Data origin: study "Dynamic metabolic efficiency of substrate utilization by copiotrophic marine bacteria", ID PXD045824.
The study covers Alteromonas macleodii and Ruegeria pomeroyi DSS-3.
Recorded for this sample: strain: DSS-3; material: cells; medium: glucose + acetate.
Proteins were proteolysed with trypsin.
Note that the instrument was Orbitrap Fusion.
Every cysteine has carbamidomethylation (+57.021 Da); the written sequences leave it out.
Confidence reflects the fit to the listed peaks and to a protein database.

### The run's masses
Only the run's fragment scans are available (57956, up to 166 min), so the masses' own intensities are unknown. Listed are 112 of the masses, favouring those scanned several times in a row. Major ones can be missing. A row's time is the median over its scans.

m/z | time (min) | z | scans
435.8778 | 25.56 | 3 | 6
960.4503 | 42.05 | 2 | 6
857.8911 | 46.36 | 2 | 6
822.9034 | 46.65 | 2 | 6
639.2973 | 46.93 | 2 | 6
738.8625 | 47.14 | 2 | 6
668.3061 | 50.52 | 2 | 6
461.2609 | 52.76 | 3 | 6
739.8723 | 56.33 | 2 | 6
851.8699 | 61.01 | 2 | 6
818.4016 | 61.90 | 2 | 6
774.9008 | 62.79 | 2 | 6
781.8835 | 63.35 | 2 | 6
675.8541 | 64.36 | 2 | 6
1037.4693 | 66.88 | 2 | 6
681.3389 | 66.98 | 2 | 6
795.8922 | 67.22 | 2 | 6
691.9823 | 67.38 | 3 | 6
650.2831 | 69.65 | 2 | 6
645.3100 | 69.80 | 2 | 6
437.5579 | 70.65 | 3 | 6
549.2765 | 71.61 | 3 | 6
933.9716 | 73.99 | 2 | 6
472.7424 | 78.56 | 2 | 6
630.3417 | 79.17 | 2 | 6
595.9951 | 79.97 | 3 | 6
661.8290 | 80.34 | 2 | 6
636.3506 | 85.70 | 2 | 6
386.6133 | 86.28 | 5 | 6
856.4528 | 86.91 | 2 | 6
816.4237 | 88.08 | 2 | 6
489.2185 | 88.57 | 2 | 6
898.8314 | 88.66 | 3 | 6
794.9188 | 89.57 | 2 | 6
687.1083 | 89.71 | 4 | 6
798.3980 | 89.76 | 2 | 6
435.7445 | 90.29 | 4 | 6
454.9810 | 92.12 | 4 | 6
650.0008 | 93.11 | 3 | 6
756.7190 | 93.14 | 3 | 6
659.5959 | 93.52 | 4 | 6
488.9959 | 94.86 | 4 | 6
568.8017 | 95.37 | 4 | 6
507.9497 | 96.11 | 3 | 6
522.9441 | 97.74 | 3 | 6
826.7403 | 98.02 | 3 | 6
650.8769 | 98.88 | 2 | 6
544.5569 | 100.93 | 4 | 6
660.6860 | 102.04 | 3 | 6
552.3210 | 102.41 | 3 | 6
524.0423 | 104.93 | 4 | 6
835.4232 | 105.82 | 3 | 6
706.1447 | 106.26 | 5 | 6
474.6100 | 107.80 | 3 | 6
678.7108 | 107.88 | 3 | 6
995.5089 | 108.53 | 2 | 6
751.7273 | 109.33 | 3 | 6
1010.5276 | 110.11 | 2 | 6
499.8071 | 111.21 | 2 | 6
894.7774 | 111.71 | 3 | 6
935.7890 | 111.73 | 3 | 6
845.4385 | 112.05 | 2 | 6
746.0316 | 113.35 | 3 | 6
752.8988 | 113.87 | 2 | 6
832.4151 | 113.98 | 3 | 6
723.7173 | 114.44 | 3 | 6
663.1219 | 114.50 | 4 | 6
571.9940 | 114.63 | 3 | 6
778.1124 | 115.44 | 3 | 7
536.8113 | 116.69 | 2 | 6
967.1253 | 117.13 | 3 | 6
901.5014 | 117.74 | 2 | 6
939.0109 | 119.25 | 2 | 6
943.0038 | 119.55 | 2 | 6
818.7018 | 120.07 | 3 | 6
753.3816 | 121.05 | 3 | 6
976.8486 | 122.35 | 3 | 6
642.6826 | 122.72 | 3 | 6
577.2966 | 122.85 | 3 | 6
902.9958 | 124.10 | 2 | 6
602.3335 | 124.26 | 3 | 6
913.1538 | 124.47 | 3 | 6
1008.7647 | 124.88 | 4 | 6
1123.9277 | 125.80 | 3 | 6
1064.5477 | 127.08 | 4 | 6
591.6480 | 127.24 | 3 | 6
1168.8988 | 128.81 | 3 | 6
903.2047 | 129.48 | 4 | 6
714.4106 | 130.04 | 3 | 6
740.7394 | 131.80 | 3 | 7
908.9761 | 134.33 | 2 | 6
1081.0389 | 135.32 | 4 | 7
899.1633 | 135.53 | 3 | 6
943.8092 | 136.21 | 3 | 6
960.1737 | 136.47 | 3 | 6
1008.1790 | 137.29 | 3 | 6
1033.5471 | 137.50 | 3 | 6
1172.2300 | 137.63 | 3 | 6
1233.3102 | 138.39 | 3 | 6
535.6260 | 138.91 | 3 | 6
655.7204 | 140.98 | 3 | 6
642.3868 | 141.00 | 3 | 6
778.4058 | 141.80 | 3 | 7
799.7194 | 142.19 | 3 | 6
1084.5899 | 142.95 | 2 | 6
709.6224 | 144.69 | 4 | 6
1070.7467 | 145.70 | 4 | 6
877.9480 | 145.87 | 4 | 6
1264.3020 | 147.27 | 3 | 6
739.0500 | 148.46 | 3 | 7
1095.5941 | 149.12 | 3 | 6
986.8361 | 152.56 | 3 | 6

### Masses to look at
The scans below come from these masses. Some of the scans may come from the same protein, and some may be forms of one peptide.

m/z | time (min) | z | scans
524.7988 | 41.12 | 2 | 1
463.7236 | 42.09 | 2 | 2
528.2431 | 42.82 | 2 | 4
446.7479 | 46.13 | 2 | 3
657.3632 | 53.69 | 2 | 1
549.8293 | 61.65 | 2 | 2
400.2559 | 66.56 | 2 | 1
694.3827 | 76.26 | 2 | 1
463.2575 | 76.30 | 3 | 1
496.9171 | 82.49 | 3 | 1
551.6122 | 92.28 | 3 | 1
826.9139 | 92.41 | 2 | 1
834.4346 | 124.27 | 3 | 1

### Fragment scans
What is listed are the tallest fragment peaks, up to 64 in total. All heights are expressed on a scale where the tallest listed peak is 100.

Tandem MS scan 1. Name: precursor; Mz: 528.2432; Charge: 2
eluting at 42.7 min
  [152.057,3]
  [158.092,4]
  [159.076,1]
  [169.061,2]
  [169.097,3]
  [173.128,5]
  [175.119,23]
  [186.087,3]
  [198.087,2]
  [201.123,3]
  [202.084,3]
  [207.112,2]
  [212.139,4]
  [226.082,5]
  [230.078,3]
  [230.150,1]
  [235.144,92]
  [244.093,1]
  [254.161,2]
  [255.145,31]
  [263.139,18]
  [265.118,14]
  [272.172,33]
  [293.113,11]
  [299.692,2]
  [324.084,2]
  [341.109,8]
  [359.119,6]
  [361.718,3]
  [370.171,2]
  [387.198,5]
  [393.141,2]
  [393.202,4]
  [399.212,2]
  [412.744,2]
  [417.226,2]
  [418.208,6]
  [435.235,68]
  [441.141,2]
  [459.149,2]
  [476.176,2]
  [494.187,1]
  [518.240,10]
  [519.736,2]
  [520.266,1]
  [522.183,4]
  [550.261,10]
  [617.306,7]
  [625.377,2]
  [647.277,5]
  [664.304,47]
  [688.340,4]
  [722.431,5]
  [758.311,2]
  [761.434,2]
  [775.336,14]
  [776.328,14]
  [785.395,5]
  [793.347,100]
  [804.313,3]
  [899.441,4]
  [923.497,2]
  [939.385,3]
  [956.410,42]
Candidate peptides: {"VYENDYPR": "99%"}
Peak labels: 175.119 y1 +R | 272.172 y2 +P | 435.235 y3 +Y | 550.261 y4 +D | 664.304 y5 +N | 793.347 y6 +E | 956.410 y7 +Y | 263.139 b2 +VY | 158.092 y1-NH3 | 254.161 y2-H2O | 255.145 y2-NH3 | 417.226 y3-H2O | 418.208 y3-NH3 | 647.277 y5-NH3 | 775.336 y6-H2O | 939.385 y7-NH3 | 235.144 a2 | 226.082 int. EN-H2O | 230.078 int. ND | 244.093 int. EN | 265.118 int. YE-CO | 293.113 int. YE | 341.109 int. END-H2O | 359.119 int. END | 393.141 int. NDY | 522.183 int. YEND

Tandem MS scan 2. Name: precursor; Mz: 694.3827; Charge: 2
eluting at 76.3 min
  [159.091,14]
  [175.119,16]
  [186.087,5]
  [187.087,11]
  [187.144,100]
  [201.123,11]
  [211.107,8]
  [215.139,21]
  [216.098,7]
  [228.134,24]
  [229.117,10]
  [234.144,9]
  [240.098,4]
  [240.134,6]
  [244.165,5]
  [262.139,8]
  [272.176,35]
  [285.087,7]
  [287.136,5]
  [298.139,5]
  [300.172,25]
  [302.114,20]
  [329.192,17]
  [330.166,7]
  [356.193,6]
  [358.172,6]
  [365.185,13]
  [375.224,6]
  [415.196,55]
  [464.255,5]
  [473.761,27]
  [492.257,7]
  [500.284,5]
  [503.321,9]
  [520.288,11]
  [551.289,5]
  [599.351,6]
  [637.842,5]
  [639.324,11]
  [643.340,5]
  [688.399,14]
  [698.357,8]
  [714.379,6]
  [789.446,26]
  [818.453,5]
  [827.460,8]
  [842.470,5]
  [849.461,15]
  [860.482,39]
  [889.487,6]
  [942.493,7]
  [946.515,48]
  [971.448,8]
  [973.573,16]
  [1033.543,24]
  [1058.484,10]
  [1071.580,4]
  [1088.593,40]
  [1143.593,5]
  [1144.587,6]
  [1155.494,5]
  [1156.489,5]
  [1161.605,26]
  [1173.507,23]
Candidate peptides: {"LWDIATGQKLDK": "99%"}
Peak labels: 262.139 y2 +DK | 375.224 y3 +L | 503.321 y4 +K | 688.399 y6 +GQ | 789.446 y7 +T | 860.482 y8 +A | 973.573 y9 +I | 1088.593 y10 +D | 637.842 y11 2+ +W | 300.172 b2 +LW | 415.196 b3 +D | 842.470 y8-H2O | 1071.580 y10-NH3 | 272.176 a2 | 287.136 int. TGQ | 358.172 int. ATGQ | 159.091 W immonium
Probably co-isolated: TLDSGTDFSVMSK (2+), giving 215.139 b2 | 234.144 y2 | 330.166 b3 | 365.185 y3 | 464.255 y4 | 551.289 y5 | 698.357 y6 | 971.448 y9 | 1058.484 y10 | 1173.507 y11

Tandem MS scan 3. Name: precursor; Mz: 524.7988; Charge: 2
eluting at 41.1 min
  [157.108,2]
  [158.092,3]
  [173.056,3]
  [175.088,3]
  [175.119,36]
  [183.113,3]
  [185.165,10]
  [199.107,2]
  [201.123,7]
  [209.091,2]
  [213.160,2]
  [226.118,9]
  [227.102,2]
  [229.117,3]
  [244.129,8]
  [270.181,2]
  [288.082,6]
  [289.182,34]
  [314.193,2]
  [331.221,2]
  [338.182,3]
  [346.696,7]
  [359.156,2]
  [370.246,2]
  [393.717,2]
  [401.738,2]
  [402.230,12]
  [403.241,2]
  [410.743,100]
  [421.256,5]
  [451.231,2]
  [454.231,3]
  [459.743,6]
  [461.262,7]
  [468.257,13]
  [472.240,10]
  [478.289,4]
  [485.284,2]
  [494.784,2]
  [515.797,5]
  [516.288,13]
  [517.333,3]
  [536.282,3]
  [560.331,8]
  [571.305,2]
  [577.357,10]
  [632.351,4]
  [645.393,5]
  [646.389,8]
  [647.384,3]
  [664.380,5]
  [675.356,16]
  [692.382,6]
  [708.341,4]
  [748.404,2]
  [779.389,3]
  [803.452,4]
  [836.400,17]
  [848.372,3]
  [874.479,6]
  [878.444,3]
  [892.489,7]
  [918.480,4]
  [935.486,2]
Candidate peptides: {"LDKDVFRR": "99%"}
Peak labels: 175.119 y1 +R | 331.221 y2 +R | 478.289 y3 +F | 577.357 y4 +V | 289.182 y4 2+ | 692.382 y5 +D | 346.696 y5 2+ | 410.743 y6 2+ +K | 468.257 y7 2+ +D | 229.117 b2 +LD | 472.240 b4 +KD | 571.305 b5 +V | 874.479 b7 +FR | 157.108 y1-H2O | 158.092 y1-NH3 | 314.193 y2-NH3 | 461.262 y3-NH3 | 560.331 y4-NH3 | 675.356 y5-NH3 | 338.182 y5-NH3 2+ | 803.452 y6-NH3 | 401.738 y6-H2O 2+ | 402.230 y6-NH3 2+ | 918.480 y7-NH3 | 459.743 y7-NH3 2+ | 454.231 b4-H2O | 201.123 a2 | 515.797 parent-H2O 2+ | 516.288 parent-NH3 2+ | 244.129 int. DK | 359.156 int. DKD

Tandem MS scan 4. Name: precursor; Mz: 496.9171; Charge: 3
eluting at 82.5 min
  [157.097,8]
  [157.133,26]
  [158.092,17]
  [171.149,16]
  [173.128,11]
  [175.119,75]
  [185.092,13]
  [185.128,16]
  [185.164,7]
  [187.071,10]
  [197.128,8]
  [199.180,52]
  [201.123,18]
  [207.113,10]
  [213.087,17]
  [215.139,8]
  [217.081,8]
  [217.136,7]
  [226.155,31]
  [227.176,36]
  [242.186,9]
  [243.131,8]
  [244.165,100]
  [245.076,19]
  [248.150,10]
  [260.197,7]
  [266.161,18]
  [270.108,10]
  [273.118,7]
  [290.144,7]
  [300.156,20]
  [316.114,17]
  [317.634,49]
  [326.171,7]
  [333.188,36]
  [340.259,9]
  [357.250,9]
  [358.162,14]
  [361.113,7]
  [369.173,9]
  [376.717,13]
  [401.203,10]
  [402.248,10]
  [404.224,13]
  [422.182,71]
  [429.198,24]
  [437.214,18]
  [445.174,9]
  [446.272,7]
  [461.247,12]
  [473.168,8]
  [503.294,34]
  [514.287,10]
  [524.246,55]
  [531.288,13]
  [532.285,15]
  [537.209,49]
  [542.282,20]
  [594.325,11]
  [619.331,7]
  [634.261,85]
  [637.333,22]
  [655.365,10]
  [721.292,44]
Candidate peptides: {"LIIADEISPDSCR": "99%"}
Peak labels: 175.119 y1 +R | 422.182 y3 +SC | 537.209 y4 +D | 634.261 y5 +P | 317.634 y5 2+ | 721.292 y6 +S | 227.176 b2 +LI | 340.259 b3 +I | 655.365 b6 +ADE | 158.092 y1-NH3 | 199.180 a2 | 300.156 int. IAD | 316.114 int. ADE | 358.162 int. DEI | 429.198 int. IADE

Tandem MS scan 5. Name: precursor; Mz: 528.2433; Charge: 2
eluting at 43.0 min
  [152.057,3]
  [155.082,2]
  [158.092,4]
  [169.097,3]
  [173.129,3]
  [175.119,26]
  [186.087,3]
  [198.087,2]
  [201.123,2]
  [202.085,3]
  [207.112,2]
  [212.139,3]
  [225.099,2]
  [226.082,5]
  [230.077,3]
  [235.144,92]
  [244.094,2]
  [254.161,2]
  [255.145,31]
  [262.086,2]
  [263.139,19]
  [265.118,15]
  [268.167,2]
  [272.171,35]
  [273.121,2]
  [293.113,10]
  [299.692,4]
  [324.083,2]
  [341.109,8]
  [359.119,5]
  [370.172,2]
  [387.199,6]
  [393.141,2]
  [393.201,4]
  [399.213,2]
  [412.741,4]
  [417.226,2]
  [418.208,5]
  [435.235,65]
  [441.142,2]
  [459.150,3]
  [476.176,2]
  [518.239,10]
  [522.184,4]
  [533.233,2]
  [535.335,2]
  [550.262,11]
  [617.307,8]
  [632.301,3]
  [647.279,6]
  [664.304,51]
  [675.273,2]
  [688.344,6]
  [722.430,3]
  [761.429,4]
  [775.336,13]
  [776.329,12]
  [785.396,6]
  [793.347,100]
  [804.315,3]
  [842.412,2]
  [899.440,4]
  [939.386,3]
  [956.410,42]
Same precursor as scan 1 and at about the same time. Recurring here: that scan's b2, y1, y2, y3, y4, y5, y6 and y7.
Candidate peptides: {"VYENDYPR": "99%"}
Peak labels: 175.119 y1 +R | 272.171 y2 +P | 435.235 y3 +Y | 550.262 y4 +D | 664.304 y5 +N | 793.347 y6 +E | 956.410 y7 +Y | 263.139 b2 +VY | 158.092 y1-NH3 | 254.161 y2-H2O | 255.145 y2-NH3 | 417.226 y3-H2O | 418.208 y3-NH3 | 533.233 y4-NH3 | 647.279 y5-NH3 | 775.336 y6-H2O | 939.386 y7-NH3 | 235.144 a2 | 226.082 int. EN-H2O | 230.077 int. ND | 244.094 int. EN | 265.118 int. YE-CO | 293.113 int. YE | 341.109 int. END-H2O | 359.119 int. END | 393.141 int. NDY | 522.184 int. YEND

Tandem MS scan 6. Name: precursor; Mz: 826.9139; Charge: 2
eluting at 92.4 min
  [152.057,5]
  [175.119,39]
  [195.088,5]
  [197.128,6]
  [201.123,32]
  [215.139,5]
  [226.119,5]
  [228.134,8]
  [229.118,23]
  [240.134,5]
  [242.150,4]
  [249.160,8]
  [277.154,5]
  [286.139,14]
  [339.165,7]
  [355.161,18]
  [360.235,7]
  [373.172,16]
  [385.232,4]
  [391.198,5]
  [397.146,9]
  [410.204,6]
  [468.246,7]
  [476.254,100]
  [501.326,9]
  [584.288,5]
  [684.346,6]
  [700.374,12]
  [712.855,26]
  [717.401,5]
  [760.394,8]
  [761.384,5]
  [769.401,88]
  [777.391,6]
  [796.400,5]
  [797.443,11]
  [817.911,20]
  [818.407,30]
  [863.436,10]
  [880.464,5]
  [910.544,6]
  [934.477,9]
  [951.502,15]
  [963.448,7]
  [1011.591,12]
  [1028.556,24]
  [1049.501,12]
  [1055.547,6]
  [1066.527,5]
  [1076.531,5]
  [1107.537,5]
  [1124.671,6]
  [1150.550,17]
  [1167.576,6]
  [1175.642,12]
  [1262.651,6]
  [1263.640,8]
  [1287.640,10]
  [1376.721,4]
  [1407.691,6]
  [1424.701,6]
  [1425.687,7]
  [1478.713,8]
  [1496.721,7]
Candidate peptides: {"DLGSLTDAYSEVARR": "99%"}
Peak labels: 175.119 y1 +R | 501.326 y4 +VAR | 717.401 y6 +SE | 880.464 y7 +Y | 951.502 y8 +A | 476.254 y8 2+ | 1066.527 y9 +D | 1167.576 y10 +T | 584.288 y10 2+ | 684.346 y12 2+ +SL | 1424.701 y13 +G | 712.855 y13 2+ | 769.401 y14 2+ +L | 229.118 b2 +DL | 286.139 b3 +G | 373.172 b4 +S | 1478.713 b14 | 385.232 y3-NH3 | 700.374 y6-NH3 | 863.436 y7-NH3 | 934.477 y8-NH3 | 1049.501 y9-NH3 | 1150.550 y10-NH3 | 1262.651 y11-H2O | 1263.640 y11-NH3 | 1407.691 y13-NH3 | 760.394 y14-H2O 2+ | 355.161 b4-H2O | 468.246 b5-H2O | 201.123 a2 | 817.911 parent-H2O 2+ | 818.407 parent-NH3 2+ | 197.128 int. LT-H2O | 215.139 int. LT

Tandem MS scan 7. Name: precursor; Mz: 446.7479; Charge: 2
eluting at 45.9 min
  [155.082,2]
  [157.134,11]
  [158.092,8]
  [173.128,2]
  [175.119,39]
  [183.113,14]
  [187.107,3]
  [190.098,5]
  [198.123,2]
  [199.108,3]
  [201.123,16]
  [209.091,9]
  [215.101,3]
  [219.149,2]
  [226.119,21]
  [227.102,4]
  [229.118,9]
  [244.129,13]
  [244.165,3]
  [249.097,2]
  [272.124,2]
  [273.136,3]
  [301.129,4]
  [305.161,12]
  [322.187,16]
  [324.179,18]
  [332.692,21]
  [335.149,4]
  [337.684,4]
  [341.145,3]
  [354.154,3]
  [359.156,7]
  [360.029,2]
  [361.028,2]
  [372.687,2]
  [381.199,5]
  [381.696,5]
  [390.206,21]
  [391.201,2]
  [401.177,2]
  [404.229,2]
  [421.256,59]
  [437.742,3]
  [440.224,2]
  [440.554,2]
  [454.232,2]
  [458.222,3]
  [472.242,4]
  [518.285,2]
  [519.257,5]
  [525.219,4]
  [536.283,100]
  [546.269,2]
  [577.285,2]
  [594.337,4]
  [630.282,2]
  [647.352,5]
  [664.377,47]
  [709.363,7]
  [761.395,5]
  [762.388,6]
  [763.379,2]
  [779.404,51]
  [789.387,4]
Compared with scan 3, this peptide measures about 156.10 Da lighter. The peaks in common include scan 3's b2, b4 and y1. Shifted by that mass, divided by the ion's charge: scan 3's y3 to 322.187 (y2 here), y4 to 421.256 (y3 here), y5 to 536.283 (y4 here), y6 2+ to 332.692 (y5 2+ here), y7 2+ to 390.206 (y6 2+ here).
Candidate peptides: {"LDKDVFR": "99%"}
Peak labels: 175.119 y1 +R | 322.187 y2 +F | 421.256 y3 +V | 536.283 y4 +D | 664.377 y5 +K | 332.692 y5 2+ | 779.404 y6 +D | 390.206 y6 2+ | 229.118 b2 +LD | 472.242 b4 +KD | 158.092 y1-NH3 | 305.161 y2-NH3 | 404.229 y3-NH3 | 519.257 y4-NH3 | 647.352 y5-NH3 | 324.179 y5-NH3 2+ | 761.395 y6-H2O | 381.199 y6-H2O 2+ | 381.696 y6-NH3 2+ | 454.232 b4-H2O | 201.123 a2 | 437.742 parent-H2O 2+ | 187.107 int. DV-CO | 215.101 int. DV | 244.129 int. DK | 359.156 int. DKD | 458.222 int. DKDV

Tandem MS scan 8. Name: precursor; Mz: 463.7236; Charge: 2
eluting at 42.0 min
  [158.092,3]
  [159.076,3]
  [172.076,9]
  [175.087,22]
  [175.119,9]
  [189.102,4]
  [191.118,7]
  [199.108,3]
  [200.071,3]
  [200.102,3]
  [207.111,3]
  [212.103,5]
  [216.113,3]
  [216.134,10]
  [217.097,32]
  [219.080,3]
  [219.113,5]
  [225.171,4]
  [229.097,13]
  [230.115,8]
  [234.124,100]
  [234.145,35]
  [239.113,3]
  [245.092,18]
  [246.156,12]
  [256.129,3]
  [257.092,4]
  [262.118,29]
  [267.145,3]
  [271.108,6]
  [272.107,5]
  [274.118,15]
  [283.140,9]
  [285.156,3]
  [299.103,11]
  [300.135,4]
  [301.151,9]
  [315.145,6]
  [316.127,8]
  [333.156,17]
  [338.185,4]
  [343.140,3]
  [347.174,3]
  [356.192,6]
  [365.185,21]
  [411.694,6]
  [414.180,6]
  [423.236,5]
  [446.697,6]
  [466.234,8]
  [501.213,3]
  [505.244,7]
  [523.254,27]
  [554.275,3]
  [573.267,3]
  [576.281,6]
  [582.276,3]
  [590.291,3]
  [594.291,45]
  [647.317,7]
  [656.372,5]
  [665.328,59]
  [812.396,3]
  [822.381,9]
Candidate peptides: {"NFAAGTMSK": "99%"}
Peak labels: 234.145 y2 +SK | 365.185 y3 +M | 466.234 y4 +T | 523.254 y5 +G | 594.291 y6 +A | 665.328 y7 +A | 812.396 y8 +F | 262.118 b2 +NF | 333.156 b3 +A | 216.134 y2-H2O | 347.174 y3-H2O | 505.244 y5-H2O | 576.281 y6-H2O | 647.317 y7-H2O | 245.092 b2-NH3 | 315.145 b3-H2O | 316.127 b3-NH3 | 234.124 a2 | 159.076 int. GT | 191.118 int. FA-CO | 200.102 int. AAG | 212.103 int. AGT-H2O | 219.080 int. MS | 219.113 int. FA | 230.115 int. AGT | 301.151 int. AAGT

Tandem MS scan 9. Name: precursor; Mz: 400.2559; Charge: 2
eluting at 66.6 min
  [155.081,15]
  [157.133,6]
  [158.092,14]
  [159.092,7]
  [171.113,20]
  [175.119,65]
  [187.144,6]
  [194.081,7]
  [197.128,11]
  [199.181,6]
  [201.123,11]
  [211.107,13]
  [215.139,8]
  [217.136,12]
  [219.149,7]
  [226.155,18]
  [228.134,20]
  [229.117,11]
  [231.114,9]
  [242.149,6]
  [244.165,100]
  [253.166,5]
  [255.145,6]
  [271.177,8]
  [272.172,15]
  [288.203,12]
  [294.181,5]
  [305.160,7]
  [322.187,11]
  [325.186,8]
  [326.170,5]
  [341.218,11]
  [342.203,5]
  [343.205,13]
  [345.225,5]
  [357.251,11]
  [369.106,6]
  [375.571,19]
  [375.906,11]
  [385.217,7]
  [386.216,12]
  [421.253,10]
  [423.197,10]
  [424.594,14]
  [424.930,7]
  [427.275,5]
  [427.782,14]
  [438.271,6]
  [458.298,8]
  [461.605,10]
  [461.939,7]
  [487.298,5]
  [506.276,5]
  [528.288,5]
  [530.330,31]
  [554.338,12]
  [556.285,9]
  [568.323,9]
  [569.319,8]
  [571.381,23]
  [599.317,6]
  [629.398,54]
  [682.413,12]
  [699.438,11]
Candidate peptides: {"AVVELIR": "95%"}
Peak labels: 175.119 y1 +R | 288.203 y2 +I | 530.330 y4 +EL | 629.398 y5 +V | 171.113 b2 +AV | 158.092 y1-NH3 | 271.177 y2-NH3 | 342.203 int. VEL
Probably co-isolated: VQLTLPK (2+), giving 228.134 b2 | 244.165 y2 | 341.218 b3 | 357.251 y3 | 458.298 y4 | 571.381 y5 | 699.438 y6

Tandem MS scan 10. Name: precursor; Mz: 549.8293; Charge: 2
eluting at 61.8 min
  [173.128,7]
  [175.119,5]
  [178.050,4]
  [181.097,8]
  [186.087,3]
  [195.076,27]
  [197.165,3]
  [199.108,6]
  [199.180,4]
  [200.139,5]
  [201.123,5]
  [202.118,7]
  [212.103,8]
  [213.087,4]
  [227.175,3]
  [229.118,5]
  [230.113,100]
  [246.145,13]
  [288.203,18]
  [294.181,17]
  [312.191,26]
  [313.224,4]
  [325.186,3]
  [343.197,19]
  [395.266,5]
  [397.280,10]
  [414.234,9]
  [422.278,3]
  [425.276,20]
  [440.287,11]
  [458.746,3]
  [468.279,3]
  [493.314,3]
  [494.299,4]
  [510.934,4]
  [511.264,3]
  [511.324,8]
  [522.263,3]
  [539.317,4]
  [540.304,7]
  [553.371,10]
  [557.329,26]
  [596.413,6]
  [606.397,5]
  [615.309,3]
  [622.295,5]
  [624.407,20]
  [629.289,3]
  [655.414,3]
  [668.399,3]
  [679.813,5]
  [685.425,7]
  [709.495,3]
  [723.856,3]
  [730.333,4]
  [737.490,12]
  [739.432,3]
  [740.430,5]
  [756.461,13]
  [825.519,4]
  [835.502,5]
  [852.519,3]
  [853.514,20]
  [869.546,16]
Candidate peptides: {"TQIAKPTLIN": "99%"}
Peak labels: 246.145 y2 +IN | 557.329 y5 +PTL | 685.425 y6 +K | 756.461 y7 +A | 869.546 y8 +I | 230.113 b2 +TQ | 343.197 b3 +I | 414.234 b4 +A | 740.430 b7 +KPT | 853.514 b8 +L | 229.118 y2-NH3 | 539.317 y5-H2O | 540.304 y5-NH3 | 668.399 y6-NH3 | 739.432 y7-NH3 | 852.519 y8-NH3 | 212.103 b2-H2O | 213.087 b2-NH3 | 325.186 b3-H2O | 835.502 b8-H2O | 202.118 a2 | 825.519 a8 | 181.097 int. PT-H2O | 199.108 int. PT | 199.180 int. LI-CO | 200.139 int. AK | 227.175 int. LI | 294.181 int. PTL-H2O | 312.191 int. PTL | 313.224 int. IAK | 425.276 int. PTLI | 440.287 int. KPTL

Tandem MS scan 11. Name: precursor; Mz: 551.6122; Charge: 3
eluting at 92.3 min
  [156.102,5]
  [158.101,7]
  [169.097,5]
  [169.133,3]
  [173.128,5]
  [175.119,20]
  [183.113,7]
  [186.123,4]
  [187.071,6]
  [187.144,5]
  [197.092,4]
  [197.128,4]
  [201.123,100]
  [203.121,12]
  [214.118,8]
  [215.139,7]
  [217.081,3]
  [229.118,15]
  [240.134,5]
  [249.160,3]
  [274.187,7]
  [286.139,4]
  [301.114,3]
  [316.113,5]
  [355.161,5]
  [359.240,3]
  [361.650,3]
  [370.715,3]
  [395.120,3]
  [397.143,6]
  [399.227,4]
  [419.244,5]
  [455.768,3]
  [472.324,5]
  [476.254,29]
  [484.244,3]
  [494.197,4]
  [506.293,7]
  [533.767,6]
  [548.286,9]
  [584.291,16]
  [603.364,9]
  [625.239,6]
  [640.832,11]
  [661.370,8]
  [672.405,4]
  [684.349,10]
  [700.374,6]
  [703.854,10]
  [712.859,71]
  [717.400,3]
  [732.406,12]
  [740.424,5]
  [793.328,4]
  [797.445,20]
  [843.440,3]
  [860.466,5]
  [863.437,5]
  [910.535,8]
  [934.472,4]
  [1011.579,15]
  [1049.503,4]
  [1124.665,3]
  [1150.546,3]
Same neutral mass as scan 6, in a different charge state and at about the same time. Recurring here: scan 6's b2, b3, y1, y6, y8 2+, y10 2+, y12 2+ and y13 2+.
Candidate peptides: {"DLGSLTDAYSEVARR": "99%"}
Peak labels: 175.119 y1 +R | 717.400 y6 | 476.254 y8 2+ +AY | 533.767 y9 2+ +D | 584.291 y10 2+ +T | 640.832 y11 2+ +L | 684.349 y12 2+ +S | 712.859 y13 2+ +G | 229.118 b2 +DL | 286.139 b3 +G | 700.374 y6-NH3 | 863.437 y7-NH3 | 934.472 y8-NH3 | 1049.503 y9-NH3 | 1150.546 y10-NH3 | 703.854 y13-H2O 2+ | 355.161 b4-H2O | 201.123 a2 | 187.071 int. DA | 187.144 int. LT-CO | 197.128 int. LT-H2O | 215.139 int. LT | 217.081 int. TD
Probably co-isolated: VNGEEITLGHMIIAR (3+), giving 214.118 b2 | 359.240 y3 | 472.324 y4 | 603.364 y5 | 740.424 y6 | 797.445 y7 | 1011.579 y9 | 1124.665 y10

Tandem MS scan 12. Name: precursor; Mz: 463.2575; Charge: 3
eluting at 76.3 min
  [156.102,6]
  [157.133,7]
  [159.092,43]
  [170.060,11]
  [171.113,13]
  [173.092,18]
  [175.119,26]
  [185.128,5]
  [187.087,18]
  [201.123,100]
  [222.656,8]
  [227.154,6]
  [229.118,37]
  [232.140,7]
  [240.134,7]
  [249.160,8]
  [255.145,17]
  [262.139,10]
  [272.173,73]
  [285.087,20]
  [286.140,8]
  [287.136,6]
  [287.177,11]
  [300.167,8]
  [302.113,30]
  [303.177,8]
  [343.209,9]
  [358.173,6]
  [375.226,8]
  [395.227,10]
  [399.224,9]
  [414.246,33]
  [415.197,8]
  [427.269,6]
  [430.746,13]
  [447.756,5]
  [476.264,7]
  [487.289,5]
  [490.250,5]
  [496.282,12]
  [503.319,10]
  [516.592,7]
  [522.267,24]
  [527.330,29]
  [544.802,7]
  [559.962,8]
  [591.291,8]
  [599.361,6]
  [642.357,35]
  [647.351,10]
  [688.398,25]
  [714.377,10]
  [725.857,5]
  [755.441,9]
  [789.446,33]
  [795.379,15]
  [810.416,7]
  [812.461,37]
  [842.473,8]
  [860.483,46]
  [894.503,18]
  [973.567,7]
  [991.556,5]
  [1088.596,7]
The same neutral mass as scan 2, at another charge and at about the same time. Recurring here: that scan's y2, y3, y4, y6, y7, y8, y9 and y10.
Candidate peptides: {"LWDIATGQKLDK": "99%"}
Peak labels: 262.139 y2 +DK | 375.226 y3 +L | 503.319 y4 +K | 688.398 y6 +GQ | 789.446 y7 +T | 395.227 y7 2+ | 860.483 y8 +A | 430.746 y8 2+ | 973.567 y9 +I | 487.289 y9 2+ | 1088.596 y10 +D | 544.802 y10 2+ | 300.167 b2 +LW | 415.197 b3 +D | 842.473 y8-H2O | 272.173 a2 | 287.136 int. TGQ | 358.173 int. ATGQ | 427.269 int. GQKL | 159.092 W immonium

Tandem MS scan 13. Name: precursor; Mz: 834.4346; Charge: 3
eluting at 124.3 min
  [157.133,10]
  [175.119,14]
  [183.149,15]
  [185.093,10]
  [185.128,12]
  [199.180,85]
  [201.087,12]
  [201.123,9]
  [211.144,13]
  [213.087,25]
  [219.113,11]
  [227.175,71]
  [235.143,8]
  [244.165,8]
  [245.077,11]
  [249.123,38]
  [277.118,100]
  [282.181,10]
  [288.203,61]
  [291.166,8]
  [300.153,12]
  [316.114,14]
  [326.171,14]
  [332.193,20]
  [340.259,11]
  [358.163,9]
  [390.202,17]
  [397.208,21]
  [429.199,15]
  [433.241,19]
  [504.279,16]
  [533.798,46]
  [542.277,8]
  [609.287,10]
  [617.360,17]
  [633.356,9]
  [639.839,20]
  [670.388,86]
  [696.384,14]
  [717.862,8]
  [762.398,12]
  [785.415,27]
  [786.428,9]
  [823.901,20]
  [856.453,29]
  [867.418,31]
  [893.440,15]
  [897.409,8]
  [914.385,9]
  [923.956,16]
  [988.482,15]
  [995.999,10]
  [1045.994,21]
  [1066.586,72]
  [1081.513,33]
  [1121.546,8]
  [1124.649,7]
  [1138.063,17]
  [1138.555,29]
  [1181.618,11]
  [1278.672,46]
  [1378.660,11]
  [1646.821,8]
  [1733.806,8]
Against scan 4, this peptide measures about 1012.55 Da heavier. The peaks in common include that scan's b2 and b3. Moved by the same mass, divided by the ion's charge: scan 4's y5 2+ to 823.901 (y14 2+ here).
Candidate peptides: {"LIIADEISPDSCRLWDIATGQK": "90%"}
Peak labels: 332.193 y3 +GQK | 433.241 y4 +T | 504.279 y5 +A | 617.360 y6 +I | 717.862 y12 2+ | 823.901 y14 2+ +PD | 867.418 y15 2+ +S | 923.956 y16 2+ +I | 988.482 y17 2+ +E | 1045.994 y18 2+ +D | 1081.513 y19 2+ +A | 1138.063 y20 2+ +I | 227.175 b2 +LI | 340.259 b3 +I | 199.180 a2 | 300.153 int. IAD | 316.114 int. ADE | 358.163 int. DEI | 429.199 int. IADE
Probably co-isolated: AEEAQAAGADIVGAEDLMETIQSGK (3+), giving 201.087 b2 | 291.166 y3 | 633.356 y6 | 762.398 y7 | 893.440 y8 | 914.385 b10 | 1121.546 y10 | 1378.660 y13

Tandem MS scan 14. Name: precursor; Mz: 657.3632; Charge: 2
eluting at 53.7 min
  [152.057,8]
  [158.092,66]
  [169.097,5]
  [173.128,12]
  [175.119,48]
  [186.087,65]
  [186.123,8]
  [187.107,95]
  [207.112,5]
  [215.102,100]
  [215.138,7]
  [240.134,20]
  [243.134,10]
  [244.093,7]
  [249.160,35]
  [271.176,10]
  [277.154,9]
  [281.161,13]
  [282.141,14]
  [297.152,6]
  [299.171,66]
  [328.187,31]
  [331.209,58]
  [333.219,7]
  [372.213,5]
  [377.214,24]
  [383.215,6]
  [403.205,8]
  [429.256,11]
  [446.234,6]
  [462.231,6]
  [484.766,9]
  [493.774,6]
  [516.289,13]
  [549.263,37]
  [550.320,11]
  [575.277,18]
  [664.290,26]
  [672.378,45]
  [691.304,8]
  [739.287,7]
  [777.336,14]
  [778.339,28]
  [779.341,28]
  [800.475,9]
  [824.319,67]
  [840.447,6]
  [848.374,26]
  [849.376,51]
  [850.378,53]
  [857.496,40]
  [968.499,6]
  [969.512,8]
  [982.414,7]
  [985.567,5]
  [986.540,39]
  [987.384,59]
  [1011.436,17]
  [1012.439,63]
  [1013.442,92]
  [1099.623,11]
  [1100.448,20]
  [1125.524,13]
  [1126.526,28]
Candidate peptides: {"DVIEGKGVLNNR": "99%"}
Peak labels: 175.119 y1 +R | 403.205 y3 +NN | 516.289 y4 +L | 672.378 y6 +GV | 800.475 y7 +K | 857.496 y8 +G | 429.256 y8 2+ | 986.540 y9 +E | 493.774 y9 2+ | 1099.623 y10 +I | 550.320 y10 2+ | 215.102 b2 +DV | 328.187 b3 +I | 158.092 y1-NH3 | 969.512 y9-NH3 | 484.766 y9-H2O 2+ | 187.107 a2
Probably co-isolated: DVLYCDGDTTR (2+), giving 377.214 y3 | 549.263 y5 | 664.290 y6 | 824.319 y7 | 987.384 y8

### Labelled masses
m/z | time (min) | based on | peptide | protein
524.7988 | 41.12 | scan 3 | LDKDVFRR | purC
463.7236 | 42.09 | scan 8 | NFAAGTMSK | purC
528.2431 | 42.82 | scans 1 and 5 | VYENDYPR | purC
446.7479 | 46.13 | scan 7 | LDKDVFR | purC
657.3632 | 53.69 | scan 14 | DVIEGKGVLNNR | purC
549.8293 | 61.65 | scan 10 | TQIAKPTLIN | purC
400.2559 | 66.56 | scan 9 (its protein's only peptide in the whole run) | AVVELIR | Transcriptional regulator, AraC family (Q5LU94) (rests on one peptide)
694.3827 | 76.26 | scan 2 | LWDIATGQKLDK | purC
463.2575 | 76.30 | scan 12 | LWDIATGQKLDK | purC
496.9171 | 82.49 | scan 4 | LIIADEISPDSCR | purC
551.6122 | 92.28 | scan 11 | DLGSLTDAYSEVARR | purC
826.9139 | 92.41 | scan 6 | DLGSLTDAYSEVARR | purC
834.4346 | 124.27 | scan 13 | LIIADEISPDSCRLWDIATGQK | purC

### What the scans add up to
- Scans 1, 2, 3, 4, 5, 6, 7, 8, 10, 11, 12, 13 and 14: 10 peptides of Phosphoribosylaminoimidazole-succinocarboxamide synthase (purC, Q5LS81). These scans cover residues 41-52, 95-103, 183-235 and 242-251 of its 251 residues.